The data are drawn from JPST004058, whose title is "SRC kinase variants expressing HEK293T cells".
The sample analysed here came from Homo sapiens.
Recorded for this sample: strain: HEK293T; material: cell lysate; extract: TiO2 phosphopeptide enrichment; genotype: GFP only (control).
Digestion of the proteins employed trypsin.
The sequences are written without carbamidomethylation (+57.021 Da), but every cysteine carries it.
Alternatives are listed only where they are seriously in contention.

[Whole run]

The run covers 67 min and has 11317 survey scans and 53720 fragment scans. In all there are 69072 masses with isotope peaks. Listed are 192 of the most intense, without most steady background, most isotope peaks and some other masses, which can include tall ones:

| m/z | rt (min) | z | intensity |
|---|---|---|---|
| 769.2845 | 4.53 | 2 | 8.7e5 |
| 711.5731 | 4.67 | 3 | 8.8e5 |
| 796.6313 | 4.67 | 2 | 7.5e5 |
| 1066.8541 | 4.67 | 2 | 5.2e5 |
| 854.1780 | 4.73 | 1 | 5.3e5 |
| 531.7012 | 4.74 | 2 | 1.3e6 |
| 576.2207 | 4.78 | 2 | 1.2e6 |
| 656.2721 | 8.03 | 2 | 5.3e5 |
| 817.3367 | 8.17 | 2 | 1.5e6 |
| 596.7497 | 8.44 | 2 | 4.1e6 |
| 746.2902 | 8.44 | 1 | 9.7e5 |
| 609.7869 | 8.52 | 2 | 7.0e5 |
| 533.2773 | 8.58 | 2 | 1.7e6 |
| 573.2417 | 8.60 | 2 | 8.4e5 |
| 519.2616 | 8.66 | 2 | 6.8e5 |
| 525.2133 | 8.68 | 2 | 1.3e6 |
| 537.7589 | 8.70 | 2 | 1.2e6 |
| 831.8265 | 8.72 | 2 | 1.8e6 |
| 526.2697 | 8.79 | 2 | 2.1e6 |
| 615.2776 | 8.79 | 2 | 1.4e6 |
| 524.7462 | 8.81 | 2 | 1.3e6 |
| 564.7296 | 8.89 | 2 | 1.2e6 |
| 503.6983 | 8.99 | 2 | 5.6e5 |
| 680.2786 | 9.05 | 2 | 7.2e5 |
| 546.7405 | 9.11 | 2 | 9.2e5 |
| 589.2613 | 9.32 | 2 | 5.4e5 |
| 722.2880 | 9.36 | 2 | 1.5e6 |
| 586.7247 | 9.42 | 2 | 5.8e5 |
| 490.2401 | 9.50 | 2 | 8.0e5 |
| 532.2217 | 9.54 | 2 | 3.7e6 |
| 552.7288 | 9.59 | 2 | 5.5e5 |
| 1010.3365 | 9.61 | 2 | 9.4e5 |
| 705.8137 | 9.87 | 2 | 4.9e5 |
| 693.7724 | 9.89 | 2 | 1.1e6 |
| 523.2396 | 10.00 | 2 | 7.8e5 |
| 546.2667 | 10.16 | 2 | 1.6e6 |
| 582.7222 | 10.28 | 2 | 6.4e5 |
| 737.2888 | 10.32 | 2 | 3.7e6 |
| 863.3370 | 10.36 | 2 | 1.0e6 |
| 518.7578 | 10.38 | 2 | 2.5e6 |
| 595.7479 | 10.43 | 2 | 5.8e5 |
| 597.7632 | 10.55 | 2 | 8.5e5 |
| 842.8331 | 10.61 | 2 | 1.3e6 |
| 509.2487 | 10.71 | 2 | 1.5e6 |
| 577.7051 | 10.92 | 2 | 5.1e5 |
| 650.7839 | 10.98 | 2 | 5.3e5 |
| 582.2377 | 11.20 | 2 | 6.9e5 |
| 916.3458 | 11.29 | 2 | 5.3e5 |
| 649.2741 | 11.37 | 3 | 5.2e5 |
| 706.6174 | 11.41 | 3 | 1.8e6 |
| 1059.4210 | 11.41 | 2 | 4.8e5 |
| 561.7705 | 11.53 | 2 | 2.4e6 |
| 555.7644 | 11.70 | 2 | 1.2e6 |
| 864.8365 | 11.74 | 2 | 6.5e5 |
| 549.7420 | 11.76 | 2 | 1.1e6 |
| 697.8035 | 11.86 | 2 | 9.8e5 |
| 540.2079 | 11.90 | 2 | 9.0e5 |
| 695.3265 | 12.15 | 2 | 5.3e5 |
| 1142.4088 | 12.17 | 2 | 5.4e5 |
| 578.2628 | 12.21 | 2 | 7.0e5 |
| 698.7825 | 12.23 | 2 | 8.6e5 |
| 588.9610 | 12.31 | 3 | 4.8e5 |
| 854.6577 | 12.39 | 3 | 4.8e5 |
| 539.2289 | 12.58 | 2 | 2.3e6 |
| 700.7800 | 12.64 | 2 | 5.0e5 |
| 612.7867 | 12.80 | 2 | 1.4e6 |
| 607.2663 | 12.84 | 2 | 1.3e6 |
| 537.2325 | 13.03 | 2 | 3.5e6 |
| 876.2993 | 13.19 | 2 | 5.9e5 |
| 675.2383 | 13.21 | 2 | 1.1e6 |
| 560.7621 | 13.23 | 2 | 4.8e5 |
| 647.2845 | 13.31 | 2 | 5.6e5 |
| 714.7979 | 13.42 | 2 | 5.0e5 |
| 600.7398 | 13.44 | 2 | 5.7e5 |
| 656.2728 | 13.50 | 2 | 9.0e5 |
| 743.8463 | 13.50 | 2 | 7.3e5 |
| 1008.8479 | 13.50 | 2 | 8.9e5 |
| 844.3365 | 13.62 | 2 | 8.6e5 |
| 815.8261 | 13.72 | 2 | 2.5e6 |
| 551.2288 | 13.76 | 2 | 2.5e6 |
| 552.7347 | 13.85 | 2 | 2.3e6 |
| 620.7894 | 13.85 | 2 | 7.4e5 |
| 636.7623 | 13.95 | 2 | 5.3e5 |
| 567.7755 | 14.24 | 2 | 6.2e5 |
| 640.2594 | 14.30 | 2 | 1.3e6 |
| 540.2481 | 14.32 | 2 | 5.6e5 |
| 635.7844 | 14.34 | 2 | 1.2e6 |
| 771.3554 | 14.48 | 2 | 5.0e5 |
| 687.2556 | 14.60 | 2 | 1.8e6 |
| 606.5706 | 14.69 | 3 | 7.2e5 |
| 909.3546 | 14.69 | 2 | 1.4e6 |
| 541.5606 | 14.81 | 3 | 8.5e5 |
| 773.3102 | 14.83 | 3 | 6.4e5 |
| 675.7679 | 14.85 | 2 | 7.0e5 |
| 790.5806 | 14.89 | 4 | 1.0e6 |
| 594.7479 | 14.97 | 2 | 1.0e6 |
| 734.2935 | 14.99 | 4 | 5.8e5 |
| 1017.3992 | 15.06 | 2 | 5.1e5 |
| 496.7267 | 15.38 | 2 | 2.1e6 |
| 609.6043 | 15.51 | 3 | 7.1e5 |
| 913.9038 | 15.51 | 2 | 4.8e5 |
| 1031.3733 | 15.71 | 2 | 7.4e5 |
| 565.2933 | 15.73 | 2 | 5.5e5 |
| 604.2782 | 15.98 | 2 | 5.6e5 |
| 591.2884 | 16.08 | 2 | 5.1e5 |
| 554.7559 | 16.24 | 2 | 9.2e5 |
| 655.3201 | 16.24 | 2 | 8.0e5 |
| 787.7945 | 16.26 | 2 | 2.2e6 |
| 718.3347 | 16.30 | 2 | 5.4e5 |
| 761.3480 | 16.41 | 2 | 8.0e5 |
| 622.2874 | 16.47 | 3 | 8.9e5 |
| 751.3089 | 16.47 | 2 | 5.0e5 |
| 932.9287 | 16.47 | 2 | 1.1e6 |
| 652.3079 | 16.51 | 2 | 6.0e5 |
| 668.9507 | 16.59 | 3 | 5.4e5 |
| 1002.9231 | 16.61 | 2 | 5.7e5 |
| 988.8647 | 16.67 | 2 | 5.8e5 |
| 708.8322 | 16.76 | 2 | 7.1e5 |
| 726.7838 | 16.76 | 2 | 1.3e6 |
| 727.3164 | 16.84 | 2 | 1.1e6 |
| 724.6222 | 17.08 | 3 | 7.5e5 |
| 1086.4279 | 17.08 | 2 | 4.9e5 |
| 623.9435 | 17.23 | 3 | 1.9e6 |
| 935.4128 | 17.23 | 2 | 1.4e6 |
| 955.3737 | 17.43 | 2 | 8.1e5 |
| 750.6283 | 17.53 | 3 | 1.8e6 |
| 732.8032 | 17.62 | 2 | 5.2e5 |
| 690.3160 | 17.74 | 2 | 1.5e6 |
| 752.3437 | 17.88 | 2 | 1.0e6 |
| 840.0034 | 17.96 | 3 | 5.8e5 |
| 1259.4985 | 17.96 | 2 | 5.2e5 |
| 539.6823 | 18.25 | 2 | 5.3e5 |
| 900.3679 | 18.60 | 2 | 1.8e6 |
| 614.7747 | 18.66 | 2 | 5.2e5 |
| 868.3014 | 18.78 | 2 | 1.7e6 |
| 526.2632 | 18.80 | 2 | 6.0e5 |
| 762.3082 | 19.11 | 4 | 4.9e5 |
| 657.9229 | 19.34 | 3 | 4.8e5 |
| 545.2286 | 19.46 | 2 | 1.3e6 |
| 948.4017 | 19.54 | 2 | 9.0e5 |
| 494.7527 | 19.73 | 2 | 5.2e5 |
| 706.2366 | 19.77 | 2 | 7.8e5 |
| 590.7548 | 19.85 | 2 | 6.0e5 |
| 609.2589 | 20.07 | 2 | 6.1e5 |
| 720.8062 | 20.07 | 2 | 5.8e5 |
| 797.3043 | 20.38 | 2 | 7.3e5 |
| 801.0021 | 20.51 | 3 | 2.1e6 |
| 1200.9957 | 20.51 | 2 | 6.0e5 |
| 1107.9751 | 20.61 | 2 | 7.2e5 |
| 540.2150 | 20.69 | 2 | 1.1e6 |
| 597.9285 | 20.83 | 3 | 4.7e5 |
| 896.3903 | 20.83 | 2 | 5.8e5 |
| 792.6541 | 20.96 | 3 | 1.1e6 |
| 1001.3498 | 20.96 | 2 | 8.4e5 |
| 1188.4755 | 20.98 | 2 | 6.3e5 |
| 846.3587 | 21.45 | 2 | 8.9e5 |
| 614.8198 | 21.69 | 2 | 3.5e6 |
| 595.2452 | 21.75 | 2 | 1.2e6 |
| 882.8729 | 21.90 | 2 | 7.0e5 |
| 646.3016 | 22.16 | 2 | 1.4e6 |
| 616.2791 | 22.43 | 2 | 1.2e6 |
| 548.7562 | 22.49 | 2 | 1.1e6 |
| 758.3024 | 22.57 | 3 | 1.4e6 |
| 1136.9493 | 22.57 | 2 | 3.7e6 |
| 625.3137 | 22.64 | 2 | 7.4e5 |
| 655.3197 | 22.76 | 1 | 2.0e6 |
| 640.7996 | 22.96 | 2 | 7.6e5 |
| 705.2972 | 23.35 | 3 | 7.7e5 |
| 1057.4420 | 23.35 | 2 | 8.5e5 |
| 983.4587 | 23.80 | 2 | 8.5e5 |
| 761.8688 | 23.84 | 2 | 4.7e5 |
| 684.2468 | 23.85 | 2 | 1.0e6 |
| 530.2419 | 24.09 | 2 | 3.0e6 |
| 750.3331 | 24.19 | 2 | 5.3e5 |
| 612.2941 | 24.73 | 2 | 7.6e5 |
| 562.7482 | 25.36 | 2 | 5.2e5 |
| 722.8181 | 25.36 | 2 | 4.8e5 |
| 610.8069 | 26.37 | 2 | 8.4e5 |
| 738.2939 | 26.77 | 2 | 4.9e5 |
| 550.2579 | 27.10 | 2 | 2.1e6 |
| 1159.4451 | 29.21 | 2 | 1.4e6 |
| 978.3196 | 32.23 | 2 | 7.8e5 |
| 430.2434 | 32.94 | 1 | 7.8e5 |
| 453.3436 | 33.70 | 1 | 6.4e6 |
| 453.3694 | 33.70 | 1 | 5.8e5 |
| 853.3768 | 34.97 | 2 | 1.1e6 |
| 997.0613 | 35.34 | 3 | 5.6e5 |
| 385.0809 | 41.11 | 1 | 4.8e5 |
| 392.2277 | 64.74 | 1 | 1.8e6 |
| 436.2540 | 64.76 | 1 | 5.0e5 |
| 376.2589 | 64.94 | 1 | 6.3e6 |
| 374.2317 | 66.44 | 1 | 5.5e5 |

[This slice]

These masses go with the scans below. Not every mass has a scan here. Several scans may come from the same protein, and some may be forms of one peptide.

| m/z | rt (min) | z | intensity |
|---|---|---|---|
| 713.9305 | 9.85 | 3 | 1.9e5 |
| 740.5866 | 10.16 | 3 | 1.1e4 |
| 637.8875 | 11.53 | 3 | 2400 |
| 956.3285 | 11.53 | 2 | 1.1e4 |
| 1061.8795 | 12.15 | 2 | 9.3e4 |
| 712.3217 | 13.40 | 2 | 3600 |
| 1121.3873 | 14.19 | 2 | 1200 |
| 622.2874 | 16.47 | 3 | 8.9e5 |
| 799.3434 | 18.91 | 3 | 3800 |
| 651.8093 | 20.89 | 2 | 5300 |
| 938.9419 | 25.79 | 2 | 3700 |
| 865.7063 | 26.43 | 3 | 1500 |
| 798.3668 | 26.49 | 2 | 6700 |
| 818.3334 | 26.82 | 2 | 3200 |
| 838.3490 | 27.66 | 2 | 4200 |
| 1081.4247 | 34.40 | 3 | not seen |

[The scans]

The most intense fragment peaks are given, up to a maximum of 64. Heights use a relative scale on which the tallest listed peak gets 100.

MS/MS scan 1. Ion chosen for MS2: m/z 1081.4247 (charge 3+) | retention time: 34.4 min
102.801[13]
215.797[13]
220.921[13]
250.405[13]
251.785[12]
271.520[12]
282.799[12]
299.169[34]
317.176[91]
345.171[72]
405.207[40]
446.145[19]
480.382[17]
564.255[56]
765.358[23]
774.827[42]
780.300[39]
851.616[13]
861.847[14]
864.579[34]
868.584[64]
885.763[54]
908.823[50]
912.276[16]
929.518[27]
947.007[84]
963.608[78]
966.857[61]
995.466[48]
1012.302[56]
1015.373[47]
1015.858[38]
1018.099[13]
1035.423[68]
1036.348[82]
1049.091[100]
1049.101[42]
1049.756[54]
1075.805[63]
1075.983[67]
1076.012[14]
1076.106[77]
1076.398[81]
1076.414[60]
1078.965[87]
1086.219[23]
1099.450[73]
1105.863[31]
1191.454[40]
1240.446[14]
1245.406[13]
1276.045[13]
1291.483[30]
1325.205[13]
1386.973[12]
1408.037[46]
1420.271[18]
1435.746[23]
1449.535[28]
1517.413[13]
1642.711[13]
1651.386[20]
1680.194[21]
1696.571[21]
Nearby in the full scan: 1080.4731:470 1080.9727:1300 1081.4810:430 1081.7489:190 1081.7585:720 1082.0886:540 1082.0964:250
Possible peptides: {"STGVSFWTQDSDENEQEQQS(ph)DTEEGSNK": "35%", "STGVSFWTQDSDENEQEQQSDT(ph)EEGSNK": "20%"}
The site of the modification is ambiguous.
From: Protein phosphatase 1 regulatory subunit 12A (PPP1R12A, O14974), if the peptide is right
Ions assigned for the first candidate:
- 405.207: y4
- 780.300: y13^2
- 1449.535: y24^2
- 345.171: b4
- 765.358: b7
- 1015.373: y17-NH3^2

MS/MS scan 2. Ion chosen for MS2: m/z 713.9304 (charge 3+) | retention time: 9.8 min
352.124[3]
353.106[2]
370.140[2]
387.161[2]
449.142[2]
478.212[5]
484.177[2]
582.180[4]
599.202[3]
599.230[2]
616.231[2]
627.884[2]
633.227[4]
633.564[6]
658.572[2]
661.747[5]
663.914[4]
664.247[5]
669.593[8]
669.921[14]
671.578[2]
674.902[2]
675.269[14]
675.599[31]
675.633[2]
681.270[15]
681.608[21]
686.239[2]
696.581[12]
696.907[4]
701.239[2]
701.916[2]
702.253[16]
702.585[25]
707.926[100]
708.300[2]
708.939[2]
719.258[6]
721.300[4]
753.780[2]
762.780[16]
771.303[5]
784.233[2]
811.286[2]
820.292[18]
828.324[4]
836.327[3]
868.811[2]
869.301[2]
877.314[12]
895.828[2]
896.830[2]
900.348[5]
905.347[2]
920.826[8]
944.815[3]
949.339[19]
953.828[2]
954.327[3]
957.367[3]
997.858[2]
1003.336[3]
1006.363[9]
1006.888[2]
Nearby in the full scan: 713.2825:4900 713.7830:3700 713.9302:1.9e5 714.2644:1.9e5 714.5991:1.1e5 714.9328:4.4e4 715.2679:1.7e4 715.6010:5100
Possible peptides: {"QNGSNDSDRYS(ph)DNEEDSK": "80%", "QNGSNDSDRY(ph)SDNEEDSK": "20%"}
The site of the modification is ambiguous.
From: Lamina-associated polypeptide 2, isoforms beta/gamma (TMPO, P42167)
Ions assigned for the first candidate:
- 478.212: y4
- 721.300: y6
- 836.327: y7
- 1003.336: y8
- 661.747: y10^2
- 719.258: y11^2
- 762.780: y12^2
- 820.292: y13^2
- 877.314: y14^2
- 920.826: y15^2
- 949.339: y16^2
- 633.227: y16^3
- 1006.363: y17^2
- 387.161: b4
- 616.231: b6
- 953.828: b16^2
- 905.347: y8-H3PO4
- 753.780: y12-H2O^2
- 771.303: y13-H3PO4^2
- 811.286: y13-H2O^2
- 828.324: y14-H3PO4^2
- 868.811: y14-NH3^2
- 900.348: y16-H3PO4^2
- 997.858: y17-NH3^2
- 370.140: b4-NH3
- 484.177: b5-NH3
- 599.202: b6-NH3
- 686.239: b7-NH3
- 957.367: b9-NH3
- 701.239: b12-H2O^2
- 944.815: b16-H2O^2
- 681.270: prec-H3PO4^3
- 707.926: prec-H2O^3
- 633.564: y16^3 M+1
- 681.608: prec-H3PO4^3 M+1
- 954.327: b16^2 M+1

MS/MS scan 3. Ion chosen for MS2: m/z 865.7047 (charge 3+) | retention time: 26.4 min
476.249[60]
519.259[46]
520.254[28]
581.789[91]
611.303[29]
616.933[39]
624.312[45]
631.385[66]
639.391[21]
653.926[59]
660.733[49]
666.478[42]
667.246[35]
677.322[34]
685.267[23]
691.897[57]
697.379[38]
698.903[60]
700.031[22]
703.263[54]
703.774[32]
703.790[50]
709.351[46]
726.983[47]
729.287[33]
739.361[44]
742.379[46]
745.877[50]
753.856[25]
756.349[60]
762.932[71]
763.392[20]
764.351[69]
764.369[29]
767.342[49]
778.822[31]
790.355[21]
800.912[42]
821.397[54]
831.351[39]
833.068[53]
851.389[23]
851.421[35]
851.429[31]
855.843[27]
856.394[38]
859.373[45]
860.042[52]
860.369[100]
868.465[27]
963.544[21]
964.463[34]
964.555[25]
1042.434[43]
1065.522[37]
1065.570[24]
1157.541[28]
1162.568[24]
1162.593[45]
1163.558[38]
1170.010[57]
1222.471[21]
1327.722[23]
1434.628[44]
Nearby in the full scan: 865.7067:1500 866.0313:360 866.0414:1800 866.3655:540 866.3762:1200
Possible peptides: {"EQGT(ph)ESRSS(ph)TPLPTISSSAENTR": "15%", "EQGTES(ph)RSS(ph)TPLPTISSSAENTR": "10%", "EQGT(ph)ESRSST(ph)PLPTISSSAENTR": "10%", "EQGTES(ph)RSST(ph)PLPTISSSAENTR": "10%"}
The site of the modification is ambiguous.
From: Lamina-associated polypeptide 2, isoforms beta/gamma (TMPO, P42167), if the peptide is right
Ions assigned for the first candidate:
- 519.259: y4
- 677.322: y6
- 764.351: y7
- 851.389: y8
- 964.463: y9
- 1065.522: y10
- 1162.568: y11
- 581.789: y11^2
- 660.733: b11^2
- 1222.471: b11-H3PO4
- 767.342: b14-H3PO4^2
- 860.042: prec-NH3^3
- 860.369: prec-NH3^3 M+1

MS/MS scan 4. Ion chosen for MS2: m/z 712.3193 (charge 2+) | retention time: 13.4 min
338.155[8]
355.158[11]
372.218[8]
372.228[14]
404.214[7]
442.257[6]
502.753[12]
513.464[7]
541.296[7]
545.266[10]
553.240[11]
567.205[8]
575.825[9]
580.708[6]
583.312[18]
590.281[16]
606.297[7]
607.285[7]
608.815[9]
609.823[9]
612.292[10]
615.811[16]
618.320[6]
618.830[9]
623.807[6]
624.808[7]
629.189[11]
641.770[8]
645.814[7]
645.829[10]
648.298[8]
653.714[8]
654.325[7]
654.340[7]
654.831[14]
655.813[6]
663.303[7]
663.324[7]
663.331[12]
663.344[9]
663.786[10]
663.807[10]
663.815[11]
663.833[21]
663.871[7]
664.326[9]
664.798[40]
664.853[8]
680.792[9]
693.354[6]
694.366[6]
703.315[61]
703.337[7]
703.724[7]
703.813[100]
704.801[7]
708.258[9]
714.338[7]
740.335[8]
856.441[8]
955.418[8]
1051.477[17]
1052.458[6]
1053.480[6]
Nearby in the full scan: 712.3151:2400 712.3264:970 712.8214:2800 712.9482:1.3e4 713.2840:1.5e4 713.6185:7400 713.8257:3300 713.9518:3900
Possible peptides: {"EDKPIQCT(ph)PQK": "99%"}
From: Terminal uridylyltransferase 7 (TUT7, Q5VYS8)
Ions assigned:
- 372.228: y3
- 553.240: y4
- 1051.477: y8
- 590.281: y9^2
- 583.312: b5
- 856.441: y7-H3PO4
- 541.296: y9-H3PO4^2
- 355.158: b3-H2O
- 693.354: b6-H2O
- 663.331: prec-H3PO4^2
- 703.315: prec-H2O^2
- 703.813: prec-NH3^2

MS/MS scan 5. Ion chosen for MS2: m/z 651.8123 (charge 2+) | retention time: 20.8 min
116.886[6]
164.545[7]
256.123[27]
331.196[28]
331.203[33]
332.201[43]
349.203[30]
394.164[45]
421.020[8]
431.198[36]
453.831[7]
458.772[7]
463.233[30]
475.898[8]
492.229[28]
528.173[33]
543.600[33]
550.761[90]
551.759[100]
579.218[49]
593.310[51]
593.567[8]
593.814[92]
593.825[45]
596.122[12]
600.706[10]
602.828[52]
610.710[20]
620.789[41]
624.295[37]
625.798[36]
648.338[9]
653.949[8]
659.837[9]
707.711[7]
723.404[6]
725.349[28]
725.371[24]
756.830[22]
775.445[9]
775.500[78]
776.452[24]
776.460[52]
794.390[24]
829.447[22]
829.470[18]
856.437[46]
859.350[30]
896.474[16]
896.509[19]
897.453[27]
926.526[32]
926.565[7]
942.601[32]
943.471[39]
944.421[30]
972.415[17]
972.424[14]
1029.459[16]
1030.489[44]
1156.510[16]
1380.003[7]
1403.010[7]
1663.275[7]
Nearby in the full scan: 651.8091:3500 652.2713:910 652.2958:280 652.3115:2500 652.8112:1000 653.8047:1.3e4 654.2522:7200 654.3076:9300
Possible peptides: {"TTAS(ph)SPPHLPSK": "60%", "TTASS(ph)PPHLPSK": "35%"}
The site of the modification is ambiguous.
From: Probable ubiquitin carboxyl-terminal hydrolase MINDY-4 (MINDY4, Q4G0A6)
Ions assigned for the first candidate:
- 331.196: y3
- 775.445: y7
- 1029.459: y9
- 550.761: y10^2
- 528.173: b5
- 859.350: b8
- 972.415: b9
- 1156.510: b11
- 624.295: b7-H3PO4
- 944.421: a9
- 602.828: prec-H3PO4^2

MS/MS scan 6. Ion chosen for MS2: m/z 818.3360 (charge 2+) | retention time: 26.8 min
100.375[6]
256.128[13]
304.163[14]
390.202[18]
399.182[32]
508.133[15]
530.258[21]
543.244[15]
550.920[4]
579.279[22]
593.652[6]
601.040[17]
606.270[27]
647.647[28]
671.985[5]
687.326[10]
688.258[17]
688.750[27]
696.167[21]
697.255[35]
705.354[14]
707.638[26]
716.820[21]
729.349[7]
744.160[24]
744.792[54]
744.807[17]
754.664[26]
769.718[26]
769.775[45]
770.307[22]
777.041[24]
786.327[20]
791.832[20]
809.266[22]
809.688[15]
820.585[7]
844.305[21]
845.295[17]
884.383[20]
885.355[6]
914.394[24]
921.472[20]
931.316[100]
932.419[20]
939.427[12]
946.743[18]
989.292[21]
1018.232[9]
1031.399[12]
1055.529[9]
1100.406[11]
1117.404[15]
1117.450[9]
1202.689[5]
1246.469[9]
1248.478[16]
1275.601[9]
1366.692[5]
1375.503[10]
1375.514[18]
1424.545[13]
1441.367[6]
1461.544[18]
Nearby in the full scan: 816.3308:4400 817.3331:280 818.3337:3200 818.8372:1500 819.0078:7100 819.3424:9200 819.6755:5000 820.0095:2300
Possible peptides: {"FLEESVSM(ox)S(ph)PEER": "98%"}
From: Ubiquitin carboxyl-terminal hydrolase isozyme L3 (UCHL3, P15374)
Ions assigned:
- 304.163: y2
- 530.258: y4
- 697.255: y5
- 844.305: y6
- 931.316: y7
- 1117.404: y9
- 1246.469: y10
- 1375.514: y11
- 688.258: y11^2
- 744.807: y12^2
- 390.202: b3
- 606.270: b5
- 705.354: b6
- 939.427: b8
- 1461.544: b12
- 932.419: y8-H3PO4
- 1100.406: y9-NH3
- 687.326: b6-H2O

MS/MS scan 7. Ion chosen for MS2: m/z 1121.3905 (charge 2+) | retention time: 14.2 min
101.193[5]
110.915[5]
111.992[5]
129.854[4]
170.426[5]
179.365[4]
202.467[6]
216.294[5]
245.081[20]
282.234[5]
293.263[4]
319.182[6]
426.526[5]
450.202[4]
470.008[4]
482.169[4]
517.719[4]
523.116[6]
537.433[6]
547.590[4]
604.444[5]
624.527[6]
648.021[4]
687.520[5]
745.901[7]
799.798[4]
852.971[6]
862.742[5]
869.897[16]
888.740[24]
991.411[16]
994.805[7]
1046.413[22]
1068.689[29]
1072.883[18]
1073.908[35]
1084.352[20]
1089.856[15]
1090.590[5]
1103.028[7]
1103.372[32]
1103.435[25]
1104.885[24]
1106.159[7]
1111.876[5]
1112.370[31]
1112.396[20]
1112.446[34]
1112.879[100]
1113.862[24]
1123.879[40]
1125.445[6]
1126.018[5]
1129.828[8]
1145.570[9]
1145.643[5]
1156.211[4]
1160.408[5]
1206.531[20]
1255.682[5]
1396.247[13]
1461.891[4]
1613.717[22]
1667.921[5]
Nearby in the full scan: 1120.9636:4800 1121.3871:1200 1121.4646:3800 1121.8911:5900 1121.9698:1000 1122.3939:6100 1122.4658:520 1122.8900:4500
Possible peptides: unidentified

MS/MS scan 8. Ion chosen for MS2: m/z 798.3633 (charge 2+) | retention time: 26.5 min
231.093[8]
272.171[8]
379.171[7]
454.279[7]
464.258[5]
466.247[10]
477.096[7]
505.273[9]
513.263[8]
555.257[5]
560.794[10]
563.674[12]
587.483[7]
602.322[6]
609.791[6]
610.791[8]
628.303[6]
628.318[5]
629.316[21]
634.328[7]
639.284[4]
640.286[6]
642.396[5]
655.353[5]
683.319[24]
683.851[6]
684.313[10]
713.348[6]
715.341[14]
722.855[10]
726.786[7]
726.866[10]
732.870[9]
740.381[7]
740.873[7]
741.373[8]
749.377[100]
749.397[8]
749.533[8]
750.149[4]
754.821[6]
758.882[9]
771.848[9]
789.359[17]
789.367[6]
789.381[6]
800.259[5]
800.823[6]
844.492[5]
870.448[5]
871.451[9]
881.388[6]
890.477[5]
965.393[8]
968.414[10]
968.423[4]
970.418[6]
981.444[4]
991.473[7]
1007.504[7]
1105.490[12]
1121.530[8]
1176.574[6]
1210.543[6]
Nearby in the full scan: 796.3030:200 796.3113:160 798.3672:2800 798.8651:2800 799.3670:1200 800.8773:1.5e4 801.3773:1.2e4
Possible peptides: {"TEFLHSQNSLS(ph)PR": "95%"}
From: Signal-induced proliferation-associated protein 1 (SIPA1, Q96FS4)
Ions assigned:
- 272.171: y2
- 639.284: y5
- 881.388: y7
- 968.423: y8
- 1105.490: y9
- 609.791: y10^2
- 683.319: y11^2
- 628.303: b5
- 715.341: b6
- 454.279: y4-H3PO4
- 655.353: y6-H3PO4
- 870.448: y8-H3PO4
- 1007.504: y9-H3PO4
- 560.794: y10-H3PO4^2
- 634.328: y11-H3PO4^2
- 749.377: prec-H3PO4^2
- 789.359: prec-H2O^2

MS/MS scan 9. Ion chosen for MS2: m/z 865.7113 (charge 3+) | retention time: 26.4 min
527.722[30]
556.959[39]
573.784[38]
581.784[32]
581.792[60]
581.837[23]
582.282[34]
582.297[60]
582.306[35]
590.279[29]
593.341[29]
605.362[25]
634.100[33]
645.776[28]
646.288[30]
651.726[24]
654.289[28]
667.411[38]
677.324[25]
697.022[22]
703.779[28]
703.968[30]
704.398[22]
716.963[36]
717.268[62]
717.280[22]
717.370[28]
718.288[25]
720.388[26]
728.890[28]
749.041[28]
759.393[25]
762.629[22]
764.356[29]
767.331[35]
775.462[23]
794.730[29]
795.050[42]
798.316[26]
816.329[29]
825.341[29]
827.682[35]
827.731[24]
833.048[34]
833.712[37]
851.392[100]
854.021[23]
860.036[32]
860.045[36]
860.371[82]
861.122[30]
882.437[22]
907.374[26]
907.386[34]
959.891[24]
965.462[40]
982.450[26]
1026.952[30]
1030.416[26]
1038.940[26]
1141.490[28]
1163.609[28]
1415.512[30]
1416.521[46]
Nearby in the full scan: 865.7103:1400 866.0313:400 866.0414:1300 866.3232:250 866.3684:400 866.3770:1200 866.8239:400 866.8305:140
Possible peptides: {"EQGT(ph)ESRSST(ph)PLPTISSSAENTR": "15%", "EQGTES(ph)RSST(ph)PLPTISSSAENTR": "15%", "EQGT(ph)ESRSS(ph)TPLPTISSSAENTR": "10%", "EQGTESRSS(ph)T(ph)PLPTISSSAENTR": "10%"}
The site of the modification is ambiguous.
From: Lamina-associated polypeptide 2, isoforms beta/gamma (TMPO, P42167), if the peptide is right
Ions assigned for the first candidate:
- 590.279: y5
- 677.324: y6
- 764.356: y7
- 851.392: y8
- 581.792: y11^2
- 717.268: b12^2
- 816.329: b14^2
- 959.891: b17^2
- 1038.940: b19^2
- 651.726: b11-H2O^2
- 1415.512: b12-H2O
- 1416.521: b12-NH3
- 767.331: b14-H3PO4^2
- 907.374: b16-H2O^2
- 1030.416: b19-NH3^2
- 833.048: prec-H3PO4^3
- 860.036: prec-NH3^3
- 582.297: y11^2 M+1
- 860.371: prec-NH3^3 M+1

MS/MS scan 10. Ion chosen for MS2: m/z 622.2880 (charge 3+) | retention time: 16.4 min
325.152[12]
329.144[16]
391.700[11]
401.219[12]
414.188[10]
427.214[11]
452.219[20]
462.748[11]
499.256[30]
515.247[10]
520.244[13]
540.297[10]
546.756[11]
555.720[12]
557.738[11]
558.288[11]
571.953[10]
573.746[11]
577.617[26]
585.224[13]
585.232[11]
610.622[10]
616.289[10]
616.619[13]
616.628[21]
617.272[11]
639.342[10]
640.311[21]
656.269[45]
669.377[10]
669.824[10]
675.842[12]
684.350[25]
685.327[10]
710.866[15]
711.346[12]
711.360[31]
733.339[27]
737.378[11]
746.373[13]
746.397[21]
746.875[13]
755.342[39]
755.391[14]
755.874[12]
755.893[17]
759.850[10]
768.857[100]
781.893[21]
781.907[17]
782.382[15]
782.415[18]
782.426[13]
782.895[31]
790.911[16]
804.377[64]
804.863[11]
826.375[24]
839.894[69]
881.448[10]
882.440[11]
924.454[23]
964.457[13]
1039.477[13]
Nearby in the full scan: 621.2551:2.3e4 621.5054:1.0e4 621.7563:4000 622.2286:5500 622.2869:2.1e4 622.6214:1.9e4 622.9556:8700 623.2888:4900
Possible peptides: {"GEAAAERPGEAAVASS(ph)PSK": "70%", "GEAAAERPGEAAVASSPS(ph)K": "20%", "GEAAAERPGEAAVAS(ph)SPSK": "10%"}
The site of the modification is ambiguous.
From: Myristoylated alanine-rich C-kinase substrate (MARCKS, P29966)
Ions assigned for the first candidate:
- 585.232: y5
- 656.269: y6
- 755.342: y7
- 826.375: y8
- 733.339: y14^2
- 768.857: y15^2
- 804.377: y16^2
- 839.894: y17^2
- 329.144: b4
- 685.327: b7
- 782.382: b8
- 391.700: b8^2
- 1039.477: b11
- 520.244: b11^2
- 558.288: y6-H3PO4
- 684.350: y14-H3PO4^2
- 759.850: y15-H2O^2
- 755.391: y16-H3PO4^2
- 790.911: y17-H3PO4^2
- 546.756: b12-H2O^2
- 616.289: prec-H2O^3
- 616.619: prec-NH3^3
- 616.628: prec-H2O^3 M+1
- 755.893: y16-H3PO4^2 M+1

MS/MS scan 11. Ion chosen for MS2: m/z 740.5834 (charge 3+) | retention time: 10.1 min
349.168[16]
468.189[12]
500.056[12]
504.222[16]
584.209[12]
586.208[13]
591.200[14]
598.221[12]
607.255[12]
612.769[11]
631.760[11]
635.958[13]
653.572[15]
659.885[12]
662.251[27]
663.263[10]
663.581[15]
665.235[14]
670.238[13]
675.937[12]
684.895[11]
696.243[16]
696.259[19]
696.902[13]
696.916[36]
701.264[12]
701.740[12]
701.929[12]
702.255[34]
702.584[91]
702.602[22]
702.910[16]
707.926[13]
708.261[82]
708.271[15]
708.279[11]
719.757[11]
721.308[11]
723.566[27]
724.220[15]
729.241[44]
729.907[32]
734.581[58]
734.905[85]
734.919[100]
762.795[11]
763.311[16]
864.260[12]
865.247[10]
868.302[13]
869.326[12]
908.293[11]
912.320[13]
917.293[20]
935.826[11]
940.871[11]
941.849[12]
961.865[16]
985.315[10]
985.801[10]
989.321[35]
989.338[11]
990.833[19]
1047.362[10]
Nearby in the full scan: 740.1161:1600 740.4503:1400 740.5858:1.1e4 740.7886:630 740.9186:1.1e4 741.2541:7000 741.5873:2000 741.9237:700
Possible peptides: {"QNGSNDSDRY(ph)S(ph)DNEEDSK": "60%", "QNGSNDS(ph)DRYS(ph)DNEEDSK": "20%"}
The site of the modification is ambiguous.
From: Lamina-associated polypeptide 2, isoforms beta/gamma (TMPO, P42167)
Ions assigned for the first candidate:
- 349.168: y3
- 607.255: y5
- 721.308: y6
- 701.740: y10^2
- 917.293: y14^2
- 989.321: y16^2
- 659.885: y16^3
- 985.315: y8-H2O
- 868.302: y14-H3PO4^2
- 908.293: y14-H2O^2
- 598.221: b6-H2O
- 707.926: prec-H3PO4^3
- 734.581: prec-H2O^3
- 734.905: prec-NH3^3
- 734.919: prec-H2O^3 M+1

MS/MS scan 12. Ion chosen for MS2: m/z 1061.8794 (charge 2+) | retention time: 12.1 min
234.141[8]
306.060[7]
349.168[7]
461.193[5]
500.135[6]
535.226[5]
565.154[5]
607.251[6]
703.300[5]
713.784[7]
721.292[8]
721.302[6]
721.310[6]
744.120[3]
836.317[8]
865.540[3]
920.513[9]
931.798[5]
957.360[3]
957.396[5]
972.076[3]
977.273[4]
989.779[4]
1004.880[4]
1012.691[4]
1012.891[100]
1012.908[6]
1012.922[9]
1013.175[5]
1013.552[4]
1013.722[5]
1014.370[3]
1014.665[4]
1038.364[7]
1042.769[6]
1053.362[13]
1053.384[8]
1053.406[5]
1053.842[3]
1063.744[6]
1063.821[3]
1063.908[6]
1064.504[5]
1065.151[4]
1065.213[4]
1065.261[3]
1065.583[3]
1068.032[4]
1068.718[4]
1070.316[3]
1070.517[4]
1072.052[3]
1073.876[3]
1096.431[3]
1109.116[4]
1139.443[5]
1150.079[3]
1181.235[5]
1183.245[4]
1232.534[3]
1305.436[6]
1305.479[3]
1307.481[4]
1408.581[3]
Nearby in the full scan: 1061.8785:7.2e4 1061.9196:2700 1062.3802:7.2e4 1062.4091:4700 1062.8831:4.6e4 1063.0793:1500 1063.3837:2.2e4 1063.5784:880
Possible peptides: {"(pyro)-QNGSNDSDRYS(ph)DNEEDSK": "65%", "(pyro)-QNGSNDS(ph)DRYSDNEEDSK": "20%", "(pyro)-QNGSNDSDRY(ph)SDNEEDSK": "5%"}
The site of the modification is ambiguous.
From: Lamina-associated polypeptide 2, isoforms beta/gamma (TMPO, P42167)
Ions assigned for the first candidate:
- 234.141: y2
- 349.168: y3
- 607.251: y5
- 721.302: y6
- 836.317: y7
- 957.360: b9
- 1305.436: y10-NH3
- 713.784: y12-H3PO4^2
- 1012.891: prec-H3PO4^2
- 1053.362: prec-NH3^2

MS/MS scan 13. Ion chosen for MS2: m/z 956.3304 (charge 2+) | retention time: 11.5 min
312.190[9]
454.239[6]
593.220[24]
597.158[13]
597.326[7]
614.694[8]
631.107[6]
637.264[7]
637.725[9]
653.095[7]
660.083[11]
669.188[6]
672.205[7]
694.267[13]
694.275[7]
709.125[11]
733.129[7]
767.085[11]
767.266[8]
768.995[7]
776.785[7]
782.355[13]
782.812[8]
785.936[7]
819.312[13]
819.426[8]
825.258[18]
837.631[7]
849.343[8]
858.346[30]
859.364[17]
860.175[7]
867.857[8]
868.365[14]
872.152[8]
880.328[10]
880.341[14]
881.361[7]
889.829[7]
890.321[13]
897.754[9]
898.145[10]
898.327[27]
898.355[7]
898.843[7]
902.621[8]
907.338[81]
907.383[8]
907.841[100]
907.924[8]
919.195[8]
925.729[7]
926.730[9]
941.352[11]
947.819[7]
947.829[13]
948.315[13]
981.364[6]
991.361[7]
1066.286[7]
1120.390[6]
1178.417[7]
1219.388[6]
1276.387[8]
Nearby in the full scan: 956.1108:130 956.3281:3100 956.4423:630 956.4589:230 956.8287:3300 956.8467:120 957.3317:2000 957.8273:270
Possible peptides: {"YVDEENS(ph)DGETS(ph)NHR": "85%", "YVDEENS(ph)DGET(ph)SNHR": "10%"}
The site of the modification is ambiguous.
From: Protein KRI1 homolog (KRI1, Q8N9T8)
Ions assigned for the first candidate:
- 593.220: y4
- 694.267: y5
- 880.328: y7
- 1276.387: y10
- 825.258: y13^2
- 782.355: y7-H3PO4
- 1178.417: y10-H3PO4
- 819.312: b7-H3PO4
- 991.361: b9-H3PO4
- 1120.390: b10-H3PO4
- 907.338: prec-H3PO4^2
- 947.819: prec-NH3^2
- 907.841: prec-H3PO4^2 M+1
- 948.315: prec-NH3^2 M+1

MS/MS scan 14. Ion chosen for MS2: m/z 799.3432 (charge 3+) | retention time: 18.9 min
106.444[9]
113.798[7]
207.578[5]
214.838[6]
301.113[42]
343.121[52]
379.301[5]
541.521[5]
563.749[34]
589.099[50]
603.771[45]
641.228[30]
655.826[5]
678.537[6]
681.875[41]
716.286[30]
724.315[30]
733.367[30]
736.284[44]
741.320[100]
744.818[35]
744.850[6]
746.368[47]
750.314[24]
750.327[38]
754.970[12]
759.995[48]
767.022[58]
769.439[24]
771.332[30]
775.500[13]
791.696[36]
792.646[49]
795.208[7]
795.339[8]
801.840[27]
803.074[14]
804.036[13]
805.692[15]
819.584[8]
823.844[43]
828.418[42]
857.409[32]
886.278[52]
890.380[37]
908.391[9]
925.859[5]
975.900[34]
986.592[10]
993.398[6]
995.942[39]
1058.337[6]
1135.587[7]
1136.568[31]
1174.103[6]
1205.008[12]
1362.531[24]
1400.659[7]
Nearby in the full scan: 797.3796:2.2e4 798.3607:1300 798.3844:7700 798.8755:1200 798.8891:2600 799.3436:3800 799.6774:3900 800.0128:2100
Possible peptides: {"SSGSSSSGLGTVSNS(ph)PASQRT(ph)PGK": "15%", "SSGSSSSGLGTVS(ph)NS(ph)PASQRTPGK": "15%", "SSGSSSSGLGTVSNS(ph)PAS(ph)QRTPGK": "10%", "SSGSSSSGLGTVSNSPAS(ph)QRT(ph)PGK": "5%"}
The site of the modification is ambiguous.
From: Histone lysine demethylase PHF8 (PHF8, Q9UPP1), if the peptide is right
Ions assigned for the first candidate:
- 744.818: y13^2
- 795.339: y14^2
- 823.844: y15^2
- 995.942: y19^2
- 741.320: y22^3
- 750.327: b9
- 908.391: b11
- 301.113: b4-H2O
- 890.380: b11-H2O

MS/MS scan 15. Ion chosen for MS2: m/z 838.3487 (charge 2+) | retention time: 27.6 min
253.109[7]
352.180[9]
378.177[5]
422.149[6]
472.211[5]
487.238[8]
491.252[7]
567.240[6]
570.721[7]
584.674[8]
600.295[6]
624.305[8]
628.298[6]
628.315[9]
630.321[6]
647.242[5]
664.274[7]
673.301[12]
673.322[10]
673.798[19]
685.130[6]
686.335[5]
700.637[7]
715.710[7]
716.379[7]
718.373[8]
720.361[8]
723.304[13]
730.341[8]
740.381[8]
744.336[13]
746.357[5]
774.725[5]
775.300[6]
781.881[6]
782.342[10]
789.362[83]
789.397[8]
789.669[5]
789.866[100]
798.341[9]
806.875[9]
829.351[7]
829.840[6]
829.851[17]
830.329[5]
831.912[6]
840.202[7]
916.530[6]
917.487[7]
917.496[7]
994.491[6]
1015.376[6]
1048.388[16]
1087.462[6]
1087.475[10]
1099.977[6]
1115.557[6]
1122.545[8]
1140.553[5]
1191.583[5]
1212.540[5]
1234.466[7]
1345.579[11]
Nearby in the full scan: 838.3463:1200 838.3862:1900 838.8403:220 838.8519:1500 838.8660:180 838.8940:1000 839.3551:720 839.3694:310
Possible peptides: {"TEFLHS(ph)QNSLS(ph)PR": "45%", "TEFLHSQNS(ph)LS(ph)PR": "35%", "TEFLHS(ph)QNS(ph)LSPR": "10%"}
The site of the modification is ambiguous.
From: Signal-induced proliferation-associated protein 1 (SIPA1, Q96FS4)
Ions assigned for the first candidate:
- 1048.388: y8
- 723.304: y11^2
- 491.252: b4
- 628.315: b5
- 422.149: y3-NH3
- 1087.462: y9-H3PO4
- 789.362: prec-H3PO4^2
- 829.351: prec-H2O^2
- 829.840: prec-NH3^2
- 789.866: prec-H3PO4^2 M+1

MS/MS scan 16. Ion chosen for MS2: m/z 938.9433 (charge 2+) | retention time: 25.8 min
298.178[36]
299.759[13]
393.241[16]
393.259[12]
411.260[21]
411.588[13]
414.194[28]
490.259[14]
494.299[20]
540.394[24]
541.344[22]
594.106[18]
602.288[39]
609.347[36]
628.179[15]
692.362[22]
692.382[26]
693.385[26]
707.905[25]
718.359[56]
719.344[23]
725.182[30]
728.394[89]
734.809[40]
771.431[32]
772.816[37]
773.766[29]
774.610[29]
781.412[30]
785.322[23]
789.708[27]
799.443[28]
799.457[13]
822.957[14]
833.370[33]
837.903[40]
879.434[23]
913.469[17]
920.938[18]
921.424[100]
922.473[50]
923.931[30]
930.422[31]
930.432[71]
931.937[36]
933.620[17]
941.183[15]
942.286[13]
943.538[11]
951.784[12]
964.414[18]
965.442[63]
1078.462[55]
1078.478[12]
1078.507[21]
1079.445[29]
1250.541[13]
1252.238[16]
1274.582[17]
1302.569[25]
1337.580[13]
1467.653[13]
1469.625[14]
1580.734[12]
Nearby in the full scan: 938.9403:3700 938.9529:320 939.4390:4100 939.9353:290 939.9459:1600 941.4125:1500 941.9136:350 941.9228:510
Possible peptides: {"SPLIESTANMDNNQSQK": "99%"}
From: Protein phosphatase 1 regulatory subunit 12A (PPP1R12A, O14974)
Ions assigned:
- 490.259: y4
- 718.359: y6
- 833.370: y7
- 964.414: y8
- 1078.462: y9
- 1250.541: y11
- 1337.580: y12
- 298.178: b3
- 411.260: b4
- 728.394: b7
- 913.469: b9
- 837.903: y15-H2O^2
- 781.412: b8-H2O
- 930.422: prec-NH3^2

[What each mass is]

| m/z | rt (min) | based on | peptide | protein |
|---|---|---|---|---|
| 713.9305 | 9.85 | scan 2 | QNGSNDSDRYS(ph)DNEEDSK (site uncertain) | TMPO |
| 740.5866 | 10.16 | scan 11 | QNGSNDSDRY(ph)S(ph)DNEEDSK (site uncertain) | TMPO |
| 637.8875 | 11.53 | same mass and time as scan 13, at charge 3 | YVDEENS(ph)DGETS(ph)NHR (site uncertain) | KRI1 |
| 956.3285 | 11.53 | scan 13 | YVDEENS(ph)DGETS(ph)NHR (site uncertain) | KRI1 |
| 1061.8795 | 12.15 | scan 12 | (pyro)-QNGSNDSDRYS(ph)DNEEDSK (site uncertain) | TMPO |
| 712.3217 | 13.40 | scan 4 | EDKPIQCT(ph)PQK | TUT7 |
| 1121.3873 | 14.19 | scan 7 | unlabelled | - |
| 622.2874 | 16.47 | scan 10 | GEAAAERPGEAAVASS(ph)PSK (site uncertain) | MARCKS |
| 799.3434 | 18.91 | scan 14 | SSGSSSSGLGTVSNS(ph)PASQRT(ph)PGK (only a guess) | PHF8, if the peptide is right |
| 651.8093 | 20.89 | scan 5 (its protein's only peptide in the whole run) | TTAS(ph)SPPHLPSK (site uncertain) | MINDY4 (rests on one peptide) |
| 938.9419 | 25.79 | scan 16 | SPLIESTANMDNNQSQK | PPP1R12A |
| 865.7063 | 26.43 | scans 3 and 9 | EQGT(ph)ESRSST(ph)PLPTISSSAENTR (only a guess) | TMPO, if the peptide is right |
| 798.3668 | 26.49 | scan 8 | TEFLHSQNSLS(ph)PR | SIPA1 |
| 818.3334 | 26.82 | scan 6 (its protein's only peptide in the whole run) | FLEESVSM(ox)S(ph)PEER | UCHL3 (rests on one peptide) |
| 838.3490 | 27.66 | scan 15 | TEFLHS(ph)QNSLS(ph)PR (site uncertain) | SIPA1 |
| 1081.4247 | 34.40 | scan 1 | STGVSFWTQDSDENEQEQQS(ph)DTEEGSNK (only a guess) | PPP1R12A, if the peptide is right |